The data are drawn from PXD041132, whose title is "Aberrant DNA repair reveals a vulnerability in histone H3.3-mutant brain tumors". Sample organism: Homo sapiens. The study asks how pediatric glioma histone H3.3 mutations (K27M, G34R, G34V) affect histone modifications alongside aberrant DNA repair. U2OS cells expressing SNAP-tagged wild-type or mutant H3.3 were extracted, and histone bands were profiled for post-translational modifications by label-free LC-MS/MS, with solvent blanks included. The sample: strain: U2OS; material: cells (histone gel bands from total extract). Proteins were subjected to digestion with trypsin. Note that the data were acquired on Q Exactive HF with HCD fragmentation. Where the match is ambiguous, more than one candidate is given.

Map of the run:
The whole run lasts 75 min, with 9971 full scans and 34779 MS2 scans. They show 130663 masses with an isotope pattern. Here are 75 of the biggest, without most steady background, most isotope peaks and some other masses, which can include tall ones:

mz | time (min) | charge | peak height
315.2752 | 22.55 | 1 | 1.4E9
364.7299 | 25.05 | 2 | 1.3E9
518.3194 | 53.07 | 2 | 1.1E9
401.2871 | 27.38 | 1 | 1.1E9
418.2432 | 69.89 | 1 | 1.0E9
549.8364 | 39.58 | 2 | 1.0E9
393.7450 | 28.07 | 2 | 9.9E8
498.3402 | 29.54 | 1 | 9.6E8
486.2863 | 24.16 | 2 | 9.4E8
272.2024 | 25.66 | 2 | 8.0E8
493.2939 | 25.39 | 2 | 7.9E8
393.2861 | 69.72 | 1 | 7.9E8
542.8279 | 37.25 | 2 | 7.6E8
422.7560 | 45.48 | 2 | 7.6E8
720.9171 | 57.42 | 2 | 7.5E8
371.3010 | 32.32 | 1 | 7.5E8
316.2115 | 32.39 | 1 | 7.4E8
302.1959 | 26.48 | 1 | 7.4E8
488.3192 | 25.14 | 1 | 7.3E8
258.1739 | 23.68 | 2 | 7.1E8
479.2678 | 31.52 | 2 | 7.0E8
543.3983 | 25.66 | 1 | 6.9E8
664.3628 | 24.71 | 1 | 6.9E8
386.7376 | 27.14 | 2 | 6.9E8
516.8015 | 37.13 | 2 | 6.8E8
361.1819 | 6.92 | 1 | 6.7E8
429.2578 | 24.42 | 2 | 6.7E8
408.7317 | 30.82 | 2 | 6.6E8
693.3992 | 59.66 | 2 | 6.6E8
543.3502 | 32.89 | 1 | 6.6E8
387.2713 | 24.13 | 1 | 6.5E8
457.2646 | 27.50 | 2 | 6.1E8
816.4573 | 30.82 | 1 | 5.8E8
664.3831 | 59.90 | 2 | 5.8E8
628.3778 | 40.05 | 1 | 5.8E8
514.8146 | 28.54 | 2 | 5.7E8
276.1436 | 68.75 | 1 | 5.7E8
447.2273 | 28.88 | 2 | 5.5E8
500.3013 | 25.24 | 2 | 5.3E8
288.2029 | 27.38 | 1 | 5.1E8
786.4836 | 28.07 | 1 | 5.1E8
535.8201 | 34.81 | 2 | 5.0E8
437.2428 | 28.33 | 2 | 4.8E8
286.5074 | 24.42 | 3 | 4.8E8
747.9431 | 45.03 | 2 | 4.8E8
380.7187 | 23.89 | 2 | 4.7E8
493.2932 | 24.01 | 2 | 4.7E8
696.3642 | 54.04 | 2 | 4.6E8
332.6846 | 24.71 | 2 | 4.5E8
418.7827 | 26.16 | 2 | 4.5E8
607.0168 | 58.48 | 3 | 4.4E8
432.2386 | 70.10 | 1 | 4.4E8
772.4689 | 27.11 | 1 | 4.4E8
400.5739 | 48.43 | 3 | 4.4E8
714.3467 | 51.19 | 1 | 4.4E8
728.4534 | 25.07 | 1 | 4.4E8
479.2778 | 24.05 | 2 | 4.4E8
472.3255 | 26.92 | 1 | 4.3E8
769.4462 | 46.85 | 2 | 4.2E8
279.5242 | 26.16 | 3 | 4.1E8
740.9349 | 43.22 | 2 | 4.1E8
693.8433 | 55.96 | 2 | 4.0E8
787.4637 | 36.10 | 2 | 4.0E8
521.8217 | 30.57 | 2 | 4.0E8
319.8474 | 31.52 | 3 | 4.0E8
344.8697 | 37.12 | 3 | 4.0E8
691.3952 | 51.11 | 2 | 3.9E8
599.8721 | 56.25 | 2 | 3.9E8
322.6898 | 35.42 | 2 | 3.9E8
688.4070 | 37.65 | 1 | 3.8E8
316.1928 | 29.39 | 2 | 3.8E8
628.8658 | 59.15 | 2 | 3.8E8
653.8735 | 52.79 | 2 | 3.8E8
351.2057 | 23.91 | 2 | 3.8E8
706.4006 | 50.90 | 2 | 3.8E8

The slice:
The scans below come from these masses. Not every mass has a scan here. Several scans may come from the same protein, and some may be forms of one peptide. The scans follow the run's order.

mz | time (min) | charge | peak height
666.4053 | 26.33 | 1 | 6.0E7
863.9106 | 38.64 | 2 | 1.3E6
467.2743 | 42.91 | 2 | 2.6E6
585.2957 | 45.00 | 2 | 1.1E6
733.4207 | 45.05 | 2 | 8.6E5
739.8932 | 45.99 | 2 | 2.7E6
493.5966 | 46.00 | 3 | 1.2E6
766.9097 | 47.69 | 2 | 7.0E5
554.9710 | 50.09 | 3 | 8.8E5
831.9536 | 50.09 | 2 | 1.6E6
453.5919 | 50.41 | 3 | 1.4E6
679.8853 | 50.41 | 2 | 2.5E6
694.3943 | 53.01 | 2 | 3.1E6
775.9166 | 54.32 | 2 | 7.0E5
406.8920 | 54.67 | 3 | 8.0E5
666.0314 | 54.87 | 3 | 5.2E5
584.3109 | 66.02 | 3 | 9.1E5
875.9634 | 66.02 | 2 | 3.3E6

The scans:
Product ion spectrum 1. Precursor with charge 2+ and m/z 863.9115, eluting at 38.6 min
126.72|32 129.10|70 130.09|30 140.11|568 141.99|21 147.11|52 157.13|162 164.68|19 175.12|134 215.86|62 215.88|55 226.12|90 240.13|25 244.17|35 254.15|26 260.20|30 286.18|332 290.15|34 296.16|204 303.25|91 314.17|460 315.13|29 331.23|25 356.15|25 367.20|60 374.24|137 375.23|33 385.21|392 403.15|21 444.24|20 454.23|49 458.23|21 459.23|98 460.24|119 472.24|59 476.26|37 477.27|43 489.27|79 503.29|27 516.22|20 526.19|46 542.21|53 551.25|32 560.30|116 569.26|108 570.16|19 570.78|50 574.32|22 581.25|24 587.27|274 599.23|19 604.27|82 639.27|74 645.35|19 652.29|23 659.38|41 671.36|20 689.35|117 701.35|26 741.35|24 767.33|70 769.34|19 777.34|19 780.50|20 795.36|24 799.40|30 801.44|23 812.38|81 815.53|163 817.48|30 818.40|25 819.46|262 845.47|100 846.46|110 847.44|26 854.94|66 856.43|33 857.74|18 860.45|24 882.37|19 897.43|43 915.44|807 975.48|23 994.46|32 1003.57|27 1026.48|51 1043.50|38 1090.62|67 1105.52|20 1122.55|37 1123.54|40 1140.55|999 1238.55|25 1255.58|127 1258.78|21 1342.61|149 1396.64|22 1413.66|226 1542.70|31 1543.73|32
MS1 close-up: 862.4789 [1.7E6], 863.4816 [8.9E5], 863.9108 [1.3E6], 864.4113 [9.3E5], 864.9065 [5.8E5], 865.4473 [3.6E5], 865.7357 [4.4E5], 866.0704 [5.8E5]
Best candidate: K[Propionyl]EASDPQPEEADGGLK (90%)
Source protein: F-actin-capping protein subunit alpha-1 (CAPZA1, P52907)
Matched peaks:
  147.11 y1
  260.20 y2
  374.24 y4
  489.27 y5
  560.30 y6
  689.35 y7
  818.40 y8
  915.44 y9
  1043.50 y10
  1140.55 y11
  570.78 y11++
  1255.58 y12
  1342.61 y13
  1413.66 y14
  1542.70 y15
  314.17 b2
  385.21 b3
  472.24 b4
  587.27 b5
  812.38 b7
  1238.55 b11
  129.10 y1-H2O
  130.09 y1-NH3
  897.43 y9-H2O
  1026.48 y10-NH3
  1122.55 y11-H2O
  1123.54 y11-NH3
  296.16 b2-H2O
  367.20 b3-H2O
  454.23 b4-H2O
  569.26 b5-H2O
  795.36 b7-NH3
  157.13 a1
  286.18 a2
  226.12 int(PQ)
  356.15 int(PEE)
  403.15 int(EASD)
  542.21 int(PEEAD)
  581.25 int(PQPEE)
  599.23 int(PEEADG)
  652.29 int(PQPEEA)

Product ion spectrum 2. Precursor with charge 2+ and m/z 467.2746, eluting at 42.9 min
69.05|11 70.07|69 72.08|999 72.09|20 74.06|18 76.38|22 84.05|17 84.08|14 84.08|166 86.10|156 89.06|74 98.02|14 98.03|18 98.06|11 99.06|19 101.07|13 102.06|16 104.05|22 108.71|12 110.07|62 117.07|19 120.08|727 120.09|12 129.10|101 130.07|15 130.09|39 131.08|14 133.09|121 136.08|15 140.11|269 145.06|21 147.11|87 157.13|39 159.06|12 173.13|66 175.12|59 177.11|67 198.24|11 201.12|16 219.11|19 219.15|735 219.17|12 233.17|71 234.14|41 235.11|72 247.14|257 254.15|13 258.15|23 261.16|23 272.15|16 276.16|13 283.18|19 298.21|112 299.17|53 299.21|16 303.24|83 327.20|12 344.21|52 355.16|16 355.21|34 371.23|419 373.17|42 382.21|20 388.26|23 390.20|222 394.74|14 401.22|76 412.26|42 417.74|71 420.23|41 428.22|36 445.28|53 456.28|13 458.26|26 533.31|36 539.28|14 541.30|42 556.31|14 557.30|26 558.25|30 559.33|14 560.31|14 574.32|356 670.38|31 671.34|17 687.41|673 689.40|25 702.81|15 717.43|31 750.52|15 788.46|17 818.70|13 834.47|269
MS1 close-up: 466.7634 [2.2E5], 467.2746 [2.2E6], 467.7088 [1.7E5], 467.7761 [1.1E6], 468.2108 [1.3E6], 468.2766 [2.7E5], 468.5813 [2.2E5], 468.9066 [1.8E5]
Best candidate: VFLK[Propionyl]NEK (90%)
Source protein: Inorganic pyrophosphatase (PPA1, Q15181)
Matched peaks:
  147.11 y1
  276.16 y2
  390.20 y3
  574.32 y4
  687.41 y5
  344.21 y5++
  834.47 y6
  417.74 y6++
  247.14 b2
  129.10 y1-H2O
  130.09 y1-NH3
  258.15 y2-H2O
  373.17 y3-NH3
  556.31 y4-H2O
  557.30 y4-NH3
  670.38 y5-NH3
  219.15 a2
  233.17 int(FL-CO)
  261.16 int(FL)
  298.21 int(LK[Propionyl])
  299.17 int(K[Propionyl]N)
  412.26 int(LK[Propionyl]N)
  428.22 int(K[Propionyl]NE)
  445.28 int(FLK[Propionyl])
  541.30 int(LK[Propionyl]NE)
  559.33 int(FLK[Propionyl]N)
  72.08 V immonium
  84.05 E-H2O immonium
  84.08 K-NH3 immonium
  86.10 L/I immonium
  102.06 E immonium
  120.08 F immonium

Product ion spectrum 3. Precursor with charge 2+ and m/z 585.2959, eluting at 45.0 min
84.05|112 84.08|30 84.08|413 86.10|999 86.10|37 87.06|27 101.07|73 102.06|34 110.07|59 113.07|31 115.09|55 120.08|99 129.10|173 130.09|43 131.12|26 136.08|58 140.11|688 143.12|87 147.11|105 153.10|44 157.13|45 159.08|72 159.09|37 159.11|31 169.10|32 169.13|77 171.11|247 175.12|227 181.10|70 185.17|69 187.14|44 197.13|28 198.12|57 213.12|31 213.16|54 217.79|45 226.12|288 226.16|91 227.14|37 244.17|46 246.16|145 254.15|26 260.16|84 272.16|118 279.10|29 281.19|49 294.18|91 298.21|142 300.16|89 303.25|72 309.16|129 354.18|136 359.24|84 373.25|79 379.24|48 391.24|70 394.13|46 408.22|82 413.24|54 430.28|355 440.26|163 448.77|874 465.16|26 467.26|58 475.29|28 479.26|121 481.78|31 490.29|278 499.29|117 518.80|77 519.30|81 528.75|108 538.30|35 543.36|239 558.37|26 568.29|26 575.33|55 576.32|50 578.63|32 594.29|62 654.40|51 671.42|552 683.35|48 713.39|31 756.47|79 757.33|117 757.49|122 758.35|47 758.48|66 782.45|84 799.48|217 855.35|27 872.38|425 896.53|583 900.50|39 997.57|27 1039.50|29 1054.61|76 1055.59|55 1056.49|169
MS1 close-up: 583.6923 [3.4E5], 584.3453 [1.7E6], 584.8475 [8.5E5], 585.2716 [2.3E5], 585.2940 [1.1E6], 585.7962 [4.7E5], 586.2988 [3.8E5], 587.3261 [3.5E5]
Best candidate: IK[Propionyl]DYDANFK (90%)
Source protein: Large ribosomal subunit protein mL45 (MRPL45, Q9BRJ2)
Matched peaks:
  147.11 y1
  294.18 y2
  408.22 y3
  479.26 y4
  594.29 y5
  872.38 y7
  1056.49 y8
  528.75 y8++
  298.21 b2
  413.24 b3
  129.10 y1-H2O
  130.09 y1-NH3
  855.35 y7-NH3
  281.19 b2-NH3
  394.13 int(DYD)
  465.16 int(DYDA)
  84.08 K-NH3 immonium
  86.10 L/I immonium
  87.06 N immonium
  120.08 F immonium
  136.08 Y immonium

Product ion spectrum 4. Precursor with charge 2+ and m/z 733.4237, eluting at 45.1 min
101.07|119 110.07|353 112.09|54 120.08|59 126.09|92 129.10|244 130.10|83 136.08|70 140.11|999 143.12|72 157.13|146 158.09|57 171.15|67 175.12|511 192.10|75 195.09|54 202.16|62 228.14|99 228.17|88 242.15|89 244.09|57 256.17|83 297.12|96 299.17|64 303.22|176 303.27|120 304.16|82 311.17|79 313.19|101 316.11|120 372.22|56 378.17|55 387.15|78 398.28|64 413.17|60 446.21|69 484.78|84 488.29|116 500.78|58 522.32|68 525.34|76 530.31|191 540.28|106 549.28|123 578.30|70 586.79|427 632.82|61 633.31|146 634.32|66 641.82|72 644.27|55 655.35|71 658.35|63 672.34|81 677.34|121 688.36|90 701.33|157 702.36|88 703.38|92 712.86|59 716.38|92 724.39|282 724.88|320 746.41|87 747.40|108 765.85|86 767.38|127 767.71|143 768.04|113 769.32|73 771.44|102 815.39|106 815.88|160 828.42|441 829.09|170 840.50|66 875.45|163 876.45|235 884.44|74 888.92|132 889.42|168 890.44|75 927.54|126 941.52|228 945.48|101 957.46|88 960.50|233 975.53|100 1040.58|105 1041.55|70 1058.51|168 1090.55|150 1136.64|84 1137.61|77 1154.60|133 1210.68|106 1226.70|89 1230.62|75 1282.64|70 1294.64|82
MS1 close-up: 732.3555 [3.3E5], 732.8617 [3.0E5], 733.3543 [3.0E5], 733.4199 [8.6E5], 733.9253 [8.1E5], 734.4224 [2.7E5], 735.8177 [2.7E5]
Best candidate: K[Propionyl]AGLVIPPEKSDR (90%)
Source protein: Large ribosomal subunit protein mL45 (MRPL45, Q9BRJ2)
Matched peaks:
  175.12 y1
  634.32 y5
  828.42 y7
  941.52 y8
  1040.58 y9
  1210.68 y11
  256.17 b2
  313.19 b3
  525.34 b5
  158.09 y1-NH3
  1136.64 y10-NH3
  157.13 a1
  228.17 a2
  112.09 R-NH3 immonium

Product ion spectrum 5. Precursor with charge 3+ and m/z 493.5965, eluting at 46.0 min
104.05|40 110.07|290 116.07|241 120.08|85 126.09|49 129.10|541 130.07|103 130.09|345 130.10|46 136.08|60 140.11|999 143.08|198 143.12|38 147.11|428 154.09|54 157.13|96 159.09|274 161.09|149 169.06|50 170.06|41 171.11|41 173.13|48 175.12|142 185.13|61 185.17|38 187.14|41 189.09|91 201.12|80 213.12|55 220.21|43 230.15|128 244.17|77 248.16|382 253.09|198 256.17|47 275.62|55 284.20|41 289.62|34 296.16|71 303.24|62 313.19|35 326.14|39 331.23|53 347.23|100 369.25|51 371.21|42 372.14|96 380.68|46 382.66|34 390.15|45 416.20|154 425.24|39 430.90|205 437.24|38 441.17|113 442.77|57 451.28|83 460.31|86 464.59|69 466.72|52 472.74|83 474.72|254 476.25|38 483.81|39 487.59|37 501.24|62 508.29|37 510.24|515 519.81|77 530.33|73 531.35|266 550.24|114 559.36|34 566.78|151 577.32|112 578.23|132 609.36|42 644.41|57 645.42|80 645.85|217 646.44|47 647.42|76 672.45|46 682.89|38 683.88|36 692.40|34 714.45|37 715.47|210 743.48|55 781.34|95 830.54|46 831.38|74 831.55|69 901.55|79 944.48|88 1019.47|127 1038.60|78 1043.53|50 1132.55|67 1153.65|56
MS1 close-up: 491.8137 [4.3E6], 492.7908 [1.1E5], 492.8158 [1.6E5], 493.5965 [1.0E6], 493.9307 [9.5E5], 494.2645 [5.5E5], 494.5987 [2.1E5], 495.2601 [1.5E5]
Best candidate: STHDHWK[Propionyl]ALVTK (90%)
Source protein: Inorganic pyrophosphatase (PPA1, Q15181)
Matched peaks:
  147.11 y1
  248.16 y2
  347.23 y3
  460.31 y4
  531.35 y5
  715.47 y6
  901.55 y7
  451.28 y7++
  1038.60 y8
  519.81 y8++
  1153.65 y9
  577.32 y9++
  645.85 y10++
  430.90 y10+++
  464.59 y11+++
  189.09 b2
  326.14 b3
  441.17 b4
  578.23 b5
  289.62 b5++
  382.66 b6++
  474.72 b7++
  1019.47 b8
  510.24 b8++
  1132.55 b9
  566.78 b9++
  129.10 y1-H2O
  130.09 y1-NH3
  230.15 y2-H2O
  116.07 y2-NH3++
  442.77 y7-NH3++
  501.24 b8-H2O++
  161.09 a2
  550.24 a5
  487.59 p-H2O+++
  157.13 int(AL-CO)
  173.13 int(VT-CO)
  185.13 int(AL)
  201.12 int(VT)
  253.09 int(HD)
  256.17 int(K[Propionyl]A)
  284.20 int(ALV)
  369.25 int(K[Propionyl]AL)
  371.21 int(WK[Propionyl])
  390.15 int(HDH)
  110.07 H immonium
  159.09 W immonium

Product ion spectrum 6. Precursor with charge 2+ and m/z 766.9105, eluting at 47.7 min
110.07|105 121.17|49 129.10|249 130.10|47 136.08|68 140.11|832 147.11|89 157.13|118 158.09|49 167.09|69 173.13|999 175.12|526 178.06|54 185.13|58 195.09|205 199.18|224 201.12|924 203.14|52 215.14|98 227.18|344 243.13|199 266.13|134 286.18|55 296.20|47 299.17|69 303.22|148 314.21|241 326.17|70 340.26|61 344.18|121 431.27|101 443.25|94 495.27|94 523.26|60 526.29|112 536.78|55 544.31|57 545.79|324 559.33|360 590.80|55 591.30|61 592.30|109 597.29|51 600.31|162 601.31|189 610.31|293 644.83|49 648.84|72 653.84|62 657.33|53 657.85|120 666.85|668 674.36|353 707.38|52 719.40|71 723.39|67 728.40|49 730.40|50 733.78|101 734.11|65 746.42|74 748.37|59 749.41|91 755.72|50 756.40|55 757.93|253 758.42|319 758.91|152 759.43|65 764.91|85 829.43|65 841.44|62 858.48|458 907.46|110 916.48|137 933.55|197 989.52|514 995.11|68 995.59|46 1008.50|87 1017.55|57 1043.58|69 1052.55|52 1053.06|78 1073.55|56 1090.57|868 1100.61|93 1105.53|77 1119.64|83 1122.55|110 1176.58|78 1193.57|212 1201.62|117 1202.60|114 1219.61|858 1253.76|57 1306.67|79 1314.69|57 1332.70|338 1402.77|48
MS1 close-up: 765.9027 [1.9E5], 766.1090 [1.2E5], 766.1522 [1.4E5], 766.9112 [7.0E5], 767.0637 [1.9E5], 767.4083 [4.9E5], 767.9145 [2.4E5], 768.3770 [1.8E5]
Best candidate: SIIETMK[Propionyl]DQQKR (90%)
Source protein: SH3 domain-containing kinase-binding protein 1 (SH3KBP1, Q96B97)
Matched peaks:
  175.12 y1
  431.27 y3
  559.33 y4
  674.36 y5
  858.48 y6
  989.52 y7
  495.27 y7++
  1090.57 y8
  545.79 y8++
  1219.61 y9
  610.31 y9++
  1332.70 y10
  666.85 y10++
  723.39 y11++
  201.12 b2
  314.21 b3
  443.25 b4
  158.09 y1-NH3
  1073.55 y8-NH3
  536.78 y8-H2O++
  601.31 y9-H2O++
  1314.69 y10-H2O
  657.85 y10-H2O++
  296.20 b3-H2O
  526.29 b5-H2O
  657.33 b6-H2O
  841.44 b7-H2O
  173.13 a2
  199.18 int(II-CO)
  215.14 int(IE-CO)
  227.18 int(II)
  243.13 int(IE)
  326.17 int(IET-H2O)
  344.18 int(IET)

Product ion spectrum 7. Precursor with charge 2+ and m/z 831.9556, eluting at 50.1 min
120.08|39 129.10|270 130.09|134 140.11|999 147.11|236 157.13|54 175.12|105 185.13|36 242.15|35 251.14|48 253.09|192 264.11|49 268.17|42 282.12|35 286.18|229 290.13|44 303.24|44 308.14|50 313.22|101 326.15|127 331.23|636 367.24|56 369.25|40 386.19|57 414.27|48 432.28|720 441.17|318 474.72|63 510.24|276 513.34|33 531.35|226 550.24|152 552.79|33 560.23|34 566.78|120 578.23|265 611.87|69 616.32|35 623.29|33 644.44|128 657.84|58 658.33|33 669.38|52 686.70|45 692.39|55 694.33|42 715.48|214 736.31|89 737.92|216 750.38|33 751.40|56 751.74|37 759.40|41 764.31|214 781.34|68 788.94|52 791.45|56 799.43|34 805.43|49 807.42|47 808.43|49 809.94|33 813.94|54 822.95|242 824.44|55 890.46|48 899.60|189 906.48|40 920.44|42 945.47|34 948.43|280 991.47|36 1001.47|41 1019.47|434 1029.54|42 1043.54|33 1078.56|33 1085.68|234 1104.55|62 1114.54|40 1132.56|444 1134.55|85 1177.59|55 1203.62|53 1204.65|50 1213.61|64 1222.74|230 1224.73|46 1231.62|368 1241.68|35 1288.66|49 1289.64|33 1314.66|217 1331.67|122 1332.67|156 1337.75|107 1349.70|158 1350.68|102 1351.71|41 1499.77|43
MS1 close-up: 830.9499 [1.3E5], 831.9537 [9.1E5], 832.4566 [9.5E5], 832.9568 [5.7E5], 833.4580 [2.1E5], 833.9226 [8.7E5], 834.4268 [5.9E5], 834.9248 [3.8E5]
Compared with scan 5, this peptide measures about 184.13 Da heavier. Recurring here: scan 5's b4, b5, b7++, b8, b8++, b9, b9++ and y1. Shifted by that mass: that scan's y2 to 432.28 (y3 here), y3 to 531.35 (y4 here), y4 to 644.44 (y5 here), y5 to 715.48 (y6 here), y6 to 899.60 (y7 here).
Best candidate: STHDHWK[Propionyl]ALVTK[Propionyl]K (90%)
Source protein: Inorganic pyrophosphatase (PPA1, Q15181)
Matched peaks:
  147.11 y1
  331.23 y2
  432.28 y3
  531.35 y4
  644.44 y5
  715.48 y6
  899.60 y7
  1085.68 y8
  1222.74 y9
  611.87 y9++
  1337.75 y10
  669.38 y10++
  737.92 y11++
  326.15 b3
  441.17 b4
  578.23 b5
  764.31 b6
  948.43 b7
  474.72 b7++
  1019.47 b8
  510.24 b8++
  1132.56 b9
  566.78 b9++
  1231.62 b10
  616.32 b10++
  1332.67 b11
  129.10 y1-H2O
  130.09 y1-NH3
  313.22 y2-H2O
  414.27 y3-H2O
  513.34 y4-H2O
  308.14 b3-H2O
  1001.47 b8-H2O
  1114.54 b9-H2O
  1213.61 b10-H2O
  1314.66 b11-H2O
  657.84 b11-H2O++
  658.33 b11-NH3++
  1499.77 b12-NH3
  750.38 b12-NH3++
  550.24 a5
  736.31 a6
  920.44 a7
  991.47 a8
  1104.55 a9
  822.95 p-H2O++
  157.13 int(AL-CO)
  185.13 int(AL)
  253.09 int(HD)
  268.17 int(TK[Propionyl]-H2O)
  286.18 int(TK[Propionyl])
  369.25 int(K[Propionyl]AL)
  623.29 int(DHWK[Propionyl])

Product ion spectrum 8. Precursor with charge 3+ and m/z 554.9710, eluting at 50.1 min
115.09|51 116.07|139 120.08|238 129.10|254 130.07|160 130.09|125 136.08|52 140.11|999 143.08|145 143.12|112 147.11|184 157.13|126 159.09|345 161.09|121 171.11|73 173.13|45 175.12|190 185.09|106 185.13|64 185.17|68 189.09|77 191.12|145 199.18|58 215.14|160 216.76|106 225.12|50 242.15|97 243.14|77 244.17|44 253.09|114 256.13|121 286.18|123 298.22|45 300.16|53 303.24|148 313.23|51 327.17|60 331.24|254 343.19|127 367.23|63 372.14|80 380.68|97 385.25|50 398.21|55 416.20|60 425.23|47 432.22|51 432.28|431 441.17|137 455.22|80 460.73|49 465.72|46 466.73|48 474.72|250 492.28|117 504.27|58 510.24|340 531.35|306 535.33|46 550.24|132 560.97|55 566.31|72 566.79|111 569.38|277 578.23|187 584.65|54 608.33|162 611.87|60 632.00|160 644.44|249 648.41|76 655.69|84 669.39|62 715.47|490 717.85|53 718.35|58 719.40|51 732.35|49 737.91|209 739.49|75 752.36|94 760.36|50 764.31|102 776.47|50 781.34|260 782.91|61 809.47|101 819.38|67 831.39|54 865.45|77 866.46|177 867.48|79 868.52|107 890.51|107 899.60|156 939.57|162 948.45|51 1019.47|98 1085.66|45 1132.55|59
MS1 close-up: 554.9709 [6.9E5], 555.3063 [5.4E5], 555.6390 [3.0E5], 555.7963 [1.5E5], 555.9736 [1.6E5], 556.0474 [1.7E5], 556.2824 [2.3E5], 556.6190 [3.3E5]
Same neutral mass as scan 7, in a different charge state and at about the same time. Shared peaks include scan 7's y4, y5, y6, y7, y8, y9++, y10++ and y11++.
Best candidate: STHDHWK[Propionyl]ALVTK[Propionyl]K (90%)
Source protein: Inorganic pyrophosphatase (PPA1, Q15181)
Matched peaks:
  147.11 y1
  331.24 y2
  432.28 y3
  531.35 y4
  644.44 y5
  715.47 y6
  899.60 y7
  1085.66 y8
  611.87 y9++
  669.39 y10++
  737.91 y11++
  492.28 y11+++
  189.09 b2
  441.17 b4
  578.23 b5
  764.31 b6
  474.72 b7++
  1019.47 b8
  510.24 b8++
  1132.55 b9
  566.79 b9++
  129.10 y1-H2O
  130.09 y1-NH3
  313.23 y2-H2O
  465.72 b7-H2O++
  161.09 a2
  550.24 a5
  367.23 int(VTK[Propionyl]-H2O)
  385.25 int(VTK[Propionyl])
  159.09 W immonium

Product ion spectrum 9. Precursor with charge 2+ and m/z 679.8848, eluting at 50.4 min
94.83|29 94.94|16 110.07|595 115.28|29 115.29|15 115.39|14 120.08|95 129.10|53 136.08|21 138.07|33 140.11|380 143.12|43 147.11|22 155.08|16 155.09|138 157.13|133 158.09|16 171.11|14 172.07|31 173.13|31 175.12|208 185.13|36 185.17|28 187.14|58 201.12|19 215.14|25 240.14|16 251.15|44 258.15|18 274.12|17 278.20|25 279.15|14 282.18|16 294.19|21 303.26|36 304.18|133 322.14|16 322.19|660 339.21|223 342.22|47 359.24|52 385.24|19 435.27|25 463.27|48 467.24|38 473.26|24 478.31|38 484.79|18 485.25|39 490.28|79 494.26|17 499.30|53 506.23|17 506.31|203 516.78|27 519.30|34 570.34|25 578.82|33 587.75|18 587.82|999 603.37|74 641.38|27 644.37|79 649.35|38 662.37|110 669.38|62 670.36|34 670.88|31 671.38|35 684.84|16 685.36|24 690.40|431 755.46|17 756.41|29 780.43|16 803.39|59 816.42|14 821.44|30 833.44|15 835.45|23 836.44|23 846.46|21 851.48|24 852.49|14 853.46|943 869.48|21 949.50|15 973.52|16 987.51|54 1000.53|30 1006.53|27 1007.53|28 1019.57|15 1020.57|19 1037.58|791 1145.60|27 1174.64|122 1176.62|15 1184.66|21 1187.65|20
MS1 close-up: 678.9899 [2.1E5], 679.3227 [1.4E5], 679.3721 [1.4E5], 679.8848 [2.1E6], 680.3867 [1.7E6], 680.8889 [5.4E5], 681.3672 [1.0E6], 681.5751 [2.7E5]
Best candidate: ALHK[Propionyl]YSLMK[Propionyl]R (90%)
Source protein: Sorting nexin-8 (SNX8, Q9Y5X2)
Matched peaks:
  175.12 y1
  359.24 y2
  490.28 y3
  603.37 y4
  690.40 y5
  853.46 y6
  1037.58 y7
  519.30 y7++
  1174.64 y8
  587.82 y8++
  644.37 y9++
  185.13 b2
  322.19 b3
  506.31 b4
  669.38 b5
  756.41 b6
  869.48 b7
  1000.53 b8
  1184.66 b9
  158.09 y1-NH3
  342.22 y2-NH3
  473.26 y3-NH3
  835.45 y6-H2O
  1019.57 y7-H2O
  1020.57 y7-NH3
  578.82 y8-H2O++
  304.18 b3-H2O
  851.48 b7-H2O
  157.13 a2
  294.19 a3
  478.31 a4
  641.38 a5
  670.88 p-H2O++
  671.38 p-NH3++
  173.13 int(SL-CO)
  201.12 int(SL)
  251.15 int(LH)
  435.27 int(LHK[Propionyl])
  485.25 int(HK[Propionyl]Y)
  110.07 H immonium
  136.08 Y immonium
  836.44 y6-H2O isotope

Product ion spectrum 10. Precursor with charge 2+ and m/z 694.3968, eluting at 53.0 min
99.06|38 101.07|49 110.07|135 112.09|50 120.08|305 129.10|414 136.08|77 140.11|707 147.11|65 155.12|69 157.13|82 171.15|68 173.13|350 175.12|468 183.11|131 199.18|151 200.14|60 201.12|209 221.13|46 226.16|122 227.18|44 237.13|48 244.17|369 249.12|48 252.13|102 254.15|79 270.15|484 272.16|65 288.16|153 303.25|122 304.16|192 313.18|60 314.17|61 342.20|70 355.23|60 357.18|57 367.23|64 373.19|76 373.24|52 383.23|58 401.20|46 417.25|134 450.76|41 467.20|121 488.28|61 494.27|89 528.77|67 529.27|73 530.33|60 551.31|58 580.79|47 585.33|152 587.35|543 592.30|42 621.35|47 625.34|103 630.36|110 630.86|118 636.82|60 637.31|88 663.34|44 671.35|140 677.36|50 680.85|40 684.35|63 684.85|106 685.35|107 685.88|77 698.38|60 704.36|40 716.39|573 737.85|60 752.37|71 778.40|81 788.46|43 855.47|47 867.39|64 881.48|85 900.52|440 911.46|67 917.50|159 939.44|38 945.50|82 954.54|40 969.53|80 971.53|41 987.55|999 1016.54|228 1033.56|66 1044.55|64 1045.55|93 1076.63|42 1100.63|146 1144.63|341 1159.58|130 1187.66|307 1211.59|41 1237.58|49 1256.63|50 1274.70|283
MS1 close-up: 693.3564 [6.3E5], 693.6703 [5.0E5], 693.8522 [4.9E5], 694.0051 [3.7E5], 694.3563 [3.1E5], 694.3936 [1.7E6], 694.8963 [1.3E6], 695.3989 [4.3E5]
Best candidate: ISSLSK[Propionyl]EGLIER (90%)
Source protein: Large ribosomal subunit protein mL45 (MRPL45, Q9BRJ2)
Matched peaks:
  175.12 y1
  304.16 y2
  417.25 y3
  530.33 y4
  587.35 y5
  716.39 y6
  900.52 y7
  450.76 y7++
  987.55 y8
  494.27 y8++
  1100.63 y9
  1187.66 y10
  1274.70 y11
  201.12 b2
  288.16 b3
  698.38 y6-H2O
  969.53 y8-H2O
  585.33 y10-H2O++
  183.11 b2-H2O
  270.15 b3-H2O
  383.23 b4-H2O
  173.13 a2
  685.88 p-NH3++
  199.18 int(LI-CO)
  227.18 int(LI)
  244.17 int(SK[Propionyl]-CO)
  254.15 int(SK[Propionyl]-H2O)
  272.16 int(SK[Propionyl])
  314.17 int(K[Propionyl]E)
  401.20 int(SK[Propionyl]E)
  112.09 R-NH3 immonium

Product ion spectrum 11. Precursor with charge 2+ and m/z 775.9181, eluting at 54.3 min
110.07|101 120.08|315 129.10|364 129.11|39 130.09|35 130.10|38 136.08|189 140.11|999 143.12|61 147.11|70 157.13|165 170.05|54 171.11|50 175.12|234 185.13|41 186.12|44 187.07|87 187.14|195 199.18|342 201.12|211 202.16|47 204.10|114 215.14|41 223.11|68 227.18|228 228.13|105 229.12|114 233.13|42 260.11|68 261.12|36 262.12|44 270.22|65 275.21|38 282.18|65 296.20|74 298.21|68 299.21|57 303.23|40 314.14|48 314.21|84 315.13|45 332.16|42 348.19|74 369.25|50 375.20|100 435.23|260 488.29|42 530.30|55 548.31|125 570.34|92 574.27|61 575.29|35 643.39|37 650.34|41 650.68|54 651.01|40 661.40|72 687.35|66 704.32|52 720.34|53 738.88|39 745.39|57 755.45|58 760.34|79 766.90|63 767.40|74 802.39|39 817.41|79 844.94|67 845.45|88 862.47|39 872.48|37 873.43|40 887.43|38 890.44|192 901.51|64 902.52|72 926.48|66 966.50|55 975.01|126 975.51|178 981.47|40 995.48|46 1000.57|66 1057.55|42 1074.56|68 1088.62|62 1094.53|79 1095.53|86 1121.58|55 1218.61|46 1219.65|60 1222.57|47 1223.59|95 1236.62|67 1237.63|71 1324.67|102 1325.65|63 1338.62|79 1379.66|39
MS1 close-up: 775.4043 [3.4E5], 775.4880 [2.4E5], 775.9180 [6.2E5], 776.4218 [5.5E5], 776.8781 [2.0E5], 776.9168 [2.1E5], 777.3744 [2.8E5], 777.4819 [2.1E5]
Best candidate: ILSYK[Propionyl]IGKEMQNA (90%)
Source protein: F-actin-capping protein subunit alpha-1 (CAPZA1, P52907) (or a close relative)
Matched peaks:
  204.10 y2
  332.16 y3
  720.34 y6
  890.44 y8
  1074.56 y9
  1237.63 y10
  1324.67 y11
  227.18 b2
  314.21 b3
  661.40 b5
  187.07 y2-NH3
  315.13 y3-NH3
  760.34 y7-NH3
  873.43 y8-NH3
  1057.55 y9-NH3
  296.20 b3-H2O
  643.39 b5-H2O
  199.18 a2
  767.40 p-NH3++
  299.21 int(IGK)
  435.23 int(SYK[Propionyl])
  548.31 int(LSYK[Propionyl])
  136.08 Y immonium

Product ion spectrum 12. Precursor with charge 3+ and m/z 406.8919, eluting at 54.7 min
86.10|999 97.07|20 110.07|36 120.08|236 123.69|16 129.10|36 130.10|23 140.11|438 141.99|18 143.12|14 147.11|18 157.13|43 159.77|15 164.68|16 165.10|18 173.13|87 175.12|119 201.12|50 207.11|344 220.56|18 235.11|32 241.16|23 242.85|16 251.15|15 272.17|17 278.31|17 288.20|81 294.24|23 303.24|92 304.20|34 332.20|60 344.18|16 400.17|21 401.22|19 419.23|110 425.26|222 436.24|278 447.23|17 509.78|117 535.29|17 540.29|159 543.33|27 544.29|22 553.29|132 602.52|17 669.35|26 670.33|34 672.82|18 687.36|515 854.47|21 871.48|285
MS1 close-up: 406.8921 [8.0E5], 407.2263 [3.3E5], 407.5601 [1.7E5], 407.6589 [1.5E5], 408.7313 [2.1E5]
Best candidate: ISFK[Propionyl]FDHLR (90%)
Source protein: F-actin-capping protein subunit alpha-1 (CAPZA1, P52907)
Matched peaks:
  175.12 y1
  288.20 y2
  425.26 y3
  540.29 y4
  687.36 y5
  344.18 y5++
  871.48 y6
  436.24 y6++
  509.78 y7++
  553.29 y8++
  201.12 b2
  669.35 y5-H2O
  670.33 y5-NH3
  173.13 a2
  401.22 p-NH3+++
  207.11 int(SF-CO)
  235.11 int(SF)
  304.20 int(FK[Propionyl]-CO)
  332.20 int(FK[Propionyl])
  419.23 int(SFK[Propionyl])
  447.23 int(K[Propionyl]FD)
  86.10 L/I immonium
  110.07 H immonium
  120.08 F immonium

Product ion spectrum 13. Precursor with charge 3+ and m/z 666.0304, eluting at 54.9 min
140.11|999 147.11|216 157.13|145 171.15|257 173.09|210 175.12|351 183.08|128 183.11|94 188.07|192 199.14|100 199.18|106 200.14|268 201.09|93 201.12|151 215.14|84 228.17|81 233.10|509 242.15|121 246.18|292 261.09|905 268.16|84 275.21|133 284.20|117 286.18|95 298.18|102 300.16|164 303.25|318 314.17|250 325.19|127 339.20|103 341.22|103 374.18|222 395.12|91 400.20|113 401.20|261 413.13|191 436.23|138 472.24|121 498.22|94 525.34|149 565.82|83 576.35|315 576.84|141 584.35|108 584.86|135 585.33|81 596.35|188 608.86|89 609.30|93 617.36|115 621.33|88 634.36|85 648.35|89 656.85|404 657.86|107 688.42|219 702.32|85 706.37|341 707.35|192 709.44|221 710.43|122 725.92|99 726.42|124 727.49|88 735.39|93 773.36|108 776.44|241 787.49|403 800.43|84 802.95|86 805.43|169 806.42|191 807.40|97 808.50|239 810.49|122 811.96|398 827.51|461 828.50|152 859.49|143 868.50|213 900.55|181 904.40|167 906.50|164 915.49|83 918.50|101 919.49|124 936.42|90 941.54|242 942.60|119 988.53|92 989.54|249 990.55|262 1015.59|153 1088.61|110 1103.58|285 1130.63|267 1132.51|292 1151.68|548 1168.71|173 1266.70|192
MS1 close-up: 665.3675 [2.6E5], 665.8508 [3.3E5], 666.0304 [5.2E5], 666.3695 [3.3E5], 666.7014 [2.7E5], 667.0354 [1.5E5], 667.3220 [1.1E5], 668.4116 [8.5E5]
Best candidate: MEIATK[Propionyl]DPLNPIKQDVK (90%)
Source protein: Inorganic pyrophosphatase (PPA1, Q15181)
Matched peaks:
  147.11 y1
  246.18 y2
  617.36 y5
  827.51 y7
  941.54 y8
  1151.68 y10
  576.35 y10++
  1266.70 y11
  725.92 y12++
  776.44 y13++
  811.96 y14++
  868.50 y15++
  261.09 b2
  374.18 b3
  228.17 y2-H2O
  472.24 y4-NH3
  802.95 y14-H2O++
  859.49 y15-H2O++
  233.10 a2
  268.16 int(IAT-H2O)
  286.18 int(IAT)
  314.17 int(EIA)
  325.19 int(PLN)
  401.20 int(TK[Propionyl]D)
  726.42 y12++ isotope

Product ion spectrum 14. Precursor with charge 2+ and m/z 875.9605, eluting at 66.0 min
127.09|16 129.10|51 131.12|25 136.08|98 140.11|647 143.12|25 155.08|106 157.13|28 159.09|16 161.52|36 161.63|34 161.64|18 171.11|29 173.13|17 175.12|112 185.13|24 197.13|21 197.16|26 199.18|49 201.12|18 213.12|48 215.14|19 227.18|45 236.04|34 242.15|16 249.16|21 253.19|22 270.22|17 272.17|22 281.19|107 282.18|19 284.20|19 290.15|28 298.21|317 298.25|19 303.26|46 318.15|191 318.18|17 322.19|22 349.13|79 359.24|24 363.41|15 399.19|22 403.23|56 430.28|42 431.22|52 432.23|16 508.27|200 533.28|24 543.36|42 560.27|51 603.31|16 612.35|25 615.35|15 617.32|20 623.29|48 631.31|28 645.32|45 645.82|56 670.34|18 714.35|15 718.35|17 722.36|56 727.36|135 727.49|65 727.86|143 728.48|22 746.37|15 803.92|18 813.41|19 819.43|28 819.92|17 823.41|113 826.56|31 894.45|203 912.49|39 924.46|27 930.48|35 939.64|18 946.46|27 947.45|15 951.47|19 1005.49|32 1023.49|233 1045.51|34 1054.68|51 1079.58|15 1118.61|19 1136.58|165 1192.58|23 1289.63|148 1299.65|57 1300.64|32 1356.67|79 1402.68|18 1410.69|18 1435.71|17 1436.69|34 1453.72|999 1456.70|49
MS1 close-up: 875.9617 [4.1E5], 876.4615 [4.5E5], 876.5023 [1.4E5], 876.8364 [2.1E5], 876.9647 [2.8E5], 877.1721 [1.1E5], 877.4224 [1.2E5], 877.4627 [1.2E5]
Best candidate: LK[Propionyl]PGYLEATVDWFR (90%)
Source protein: Inorganic pyrophosphatase (PPA1, Q15181)
Matched peaks:
  175.12 y1
  322.19 y2
  508.27 y3
  623.29 y4
  722.36 y5
  823.41 y6
  894.45 y7
  1023.49 y8
  1136.58 y9
  1299.65 y10
  1356.67 y11
  1453.72 y12
  727.36 y12++
  819.43 y13++
  298.21 b2
  615.35 b5
  1435.71 y12-H2O
  1436.69 y12-NH3
  718.35 y12-H2O++
  281.19 b2-NH3
  270.22 a2
  127.09 int(PG-CO)
  155.08 int(PG)
  173.13 int(TV-CO)
  201.12 int(TV)
  318.15 int(PGY)
  631.31 int(PGYLEA)
  136.08 Y immonium
  159.09 W immonium
  727.86 y12++ isotope

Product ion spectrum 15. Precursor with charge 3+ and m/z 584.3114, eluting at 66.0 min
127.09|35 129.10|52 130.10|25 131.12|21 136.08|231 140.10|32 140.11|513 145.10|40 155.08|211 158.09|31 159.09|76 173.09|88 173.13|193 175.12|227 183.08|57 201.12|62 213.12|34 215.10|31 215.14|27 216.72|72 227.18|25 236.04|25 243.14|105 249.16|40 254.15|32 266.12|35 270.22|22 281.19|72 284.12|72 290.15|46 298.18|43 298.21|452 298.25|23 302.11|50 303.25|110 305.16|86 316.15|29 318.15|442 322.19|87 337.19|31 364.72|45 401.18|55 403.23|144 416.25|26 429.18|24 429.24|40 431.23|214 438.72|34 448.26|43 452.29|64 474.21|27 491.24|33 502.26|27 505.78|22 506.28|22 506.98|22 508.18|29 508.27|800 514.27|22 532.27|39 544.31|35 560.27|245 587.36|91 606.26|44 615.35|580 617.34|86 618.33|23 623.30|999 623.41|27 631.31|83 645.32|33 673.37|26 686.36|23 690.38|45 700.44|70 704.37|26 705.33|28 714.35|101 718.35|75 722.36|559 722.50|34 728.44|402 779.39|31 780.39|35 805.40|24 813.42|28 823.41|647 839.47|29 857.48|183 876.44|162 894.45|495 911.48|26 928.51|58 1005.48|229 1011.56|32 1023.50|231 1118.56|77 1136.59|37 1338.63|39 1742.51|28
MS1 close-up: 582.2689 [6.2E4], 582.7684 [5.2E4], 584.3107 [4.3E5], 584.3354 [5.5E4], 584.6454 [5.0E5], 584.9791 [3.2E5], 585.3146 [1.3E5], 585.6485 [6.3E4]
Same neutral mass as scan 14, at another charge and at about the same time. The peaks in common include scan 14's y2, y3, y4, y5, y6, y7, y8 and y9.
Best candidate: LK[Propionyl]PGYLEATVDWFR (65%)
Source protein: Inorganic pyrophosphatase (PPA1, Q15181), if the peptide is right
Matched peaks:
  175.12 y1
  322.19 y2
  508.27 y3
  623.30 y4
  722.36 y5
  823.41 y6
  894.45 y7
  1023.50 y8
  1136.59 y9
  298.21 b2
  452.29 b4
  615.35 b5
  728.44 b6
  364.72 b6++
  857.48 b7
  429.24 b7++
  928.51 b8
  158.09 y1-NH3
  305.16 y2-NH3
  491.24 y3-NH3
  606.26 y4-NH3
  705.33 y5-NH3
  805.40 y6-H2O
  876.44 y7-H2O
  438.72 y7-H2O++
  1005.48 y8-H2O
  1118.56 y9-H2O
  560.27 y9-NH3++
  718.35 y12-H2O++
  281.19 b2-NH3
  839.47 b7-H2O
  506.28 b9-H2O++
  780.39 b13-NH3++
  270.22 a2
  700.44 a6
  127.09 int(PG-CO)
  145.10 int(AT-CO)
  155.08 int(PG)
  173.09 int(AT)
  173.13 int(TV-CO)
  201.12 int(TV)
  215.10 int(VD)
  215.14 int(LE-CO)
  243.14 int(LE)
  316.15 int(TVD)
  318.15 int(PGY)
  401.18 int(VDW)
  431.23 int(PGYL)
  502.26 int(K[Propionyl]PGY)
  631.31 int(PGYLEA)
  136.08 Y immonium
  159.09 W immonium

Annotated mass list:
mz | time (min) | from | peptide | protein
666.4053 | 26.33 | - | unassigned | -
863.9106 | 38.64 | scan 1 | K[Propionyl]EASDPQPEEADGGLK | CAPZA1
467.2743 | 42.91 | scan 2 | VFLK[Propionyl]NEK | PPA1
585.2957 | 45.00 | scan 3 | IK[Propionyl]DYDANFK | MRPL45
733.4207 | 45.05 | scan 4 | K[Propionyl]AGLVIPPEKSDR | MRPL45
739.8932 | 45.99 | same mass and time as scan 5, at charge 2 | STHDHWK[Propionyl]ALVTK | PPA1
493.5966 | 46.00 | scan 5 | STHDHWK[Propionyl]ALVTK | PPA1
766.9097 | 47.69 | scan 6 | SIIETMK[Propionyl]DQQKR | SH3KBP1
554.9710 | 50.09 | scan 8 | STHDHWK[Propionyl]ALVTK[Propionyl]K | PPA1
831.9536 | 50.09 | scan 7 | STHDHWK[Propionyl]ALVTK[Propionyl]K | PPA1
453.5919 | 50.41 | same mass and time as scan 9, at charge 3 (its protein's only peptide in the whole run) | ALHK[Propionyl]YSLMK[Propionyl]R | SNX8 (rests on one peptide)
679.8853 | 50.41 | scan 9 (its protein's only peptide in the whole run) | ALHK[Propionyl]YSLMK[Propionyl]R | SNX8 (rests on one peptide)
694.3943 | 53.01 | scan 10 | ISSLSK[Propionyl]EGLIER | MRPL45
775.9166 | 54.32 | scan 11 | ILSYK[Propionyl]IGKEMQNA | CAPZA1 (or a close relative)
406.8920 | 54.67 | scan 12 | ISFK[Propionyl]FDHLR | CAPZA1
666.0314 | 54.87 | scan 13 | MEIATK[Propionyl]DPLNPIKQDVK | PPA1
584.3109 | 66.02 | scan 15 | LK[Propionyl]PGYLEATVDWFR (uncertain) | PPA1, if the peptide is right
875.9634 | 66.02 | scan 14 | LK[Propionyl]PGYLEATVDWFR | PPA1

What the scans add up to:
- Scans 1, 11 and 12: 3 peptides of F-actin-capping protein subunit alpha-1 (CAPZA1, P52907). These scans cover residues 94-118 and 274-286 of its 286 residues. 1 of the peptides could also come from a close relative.
- Scans 2, 5, 7, 8, 13 and 14: 5 peptides of Inorganic pyrophosphatase (PPA1, Q15181). These scans cover residues 19-25, 58-74, 178-191 and 222-234 of its 289 residues. Scan 15 may belong here too.
- Scans 3, 4 and 10: 3 peptides of Large ribosomal subunit protein mL45 (MRPL45, Q9BRJ2). These scans cover residues 62-74, 97-108 and 125-133 of its 306 residues.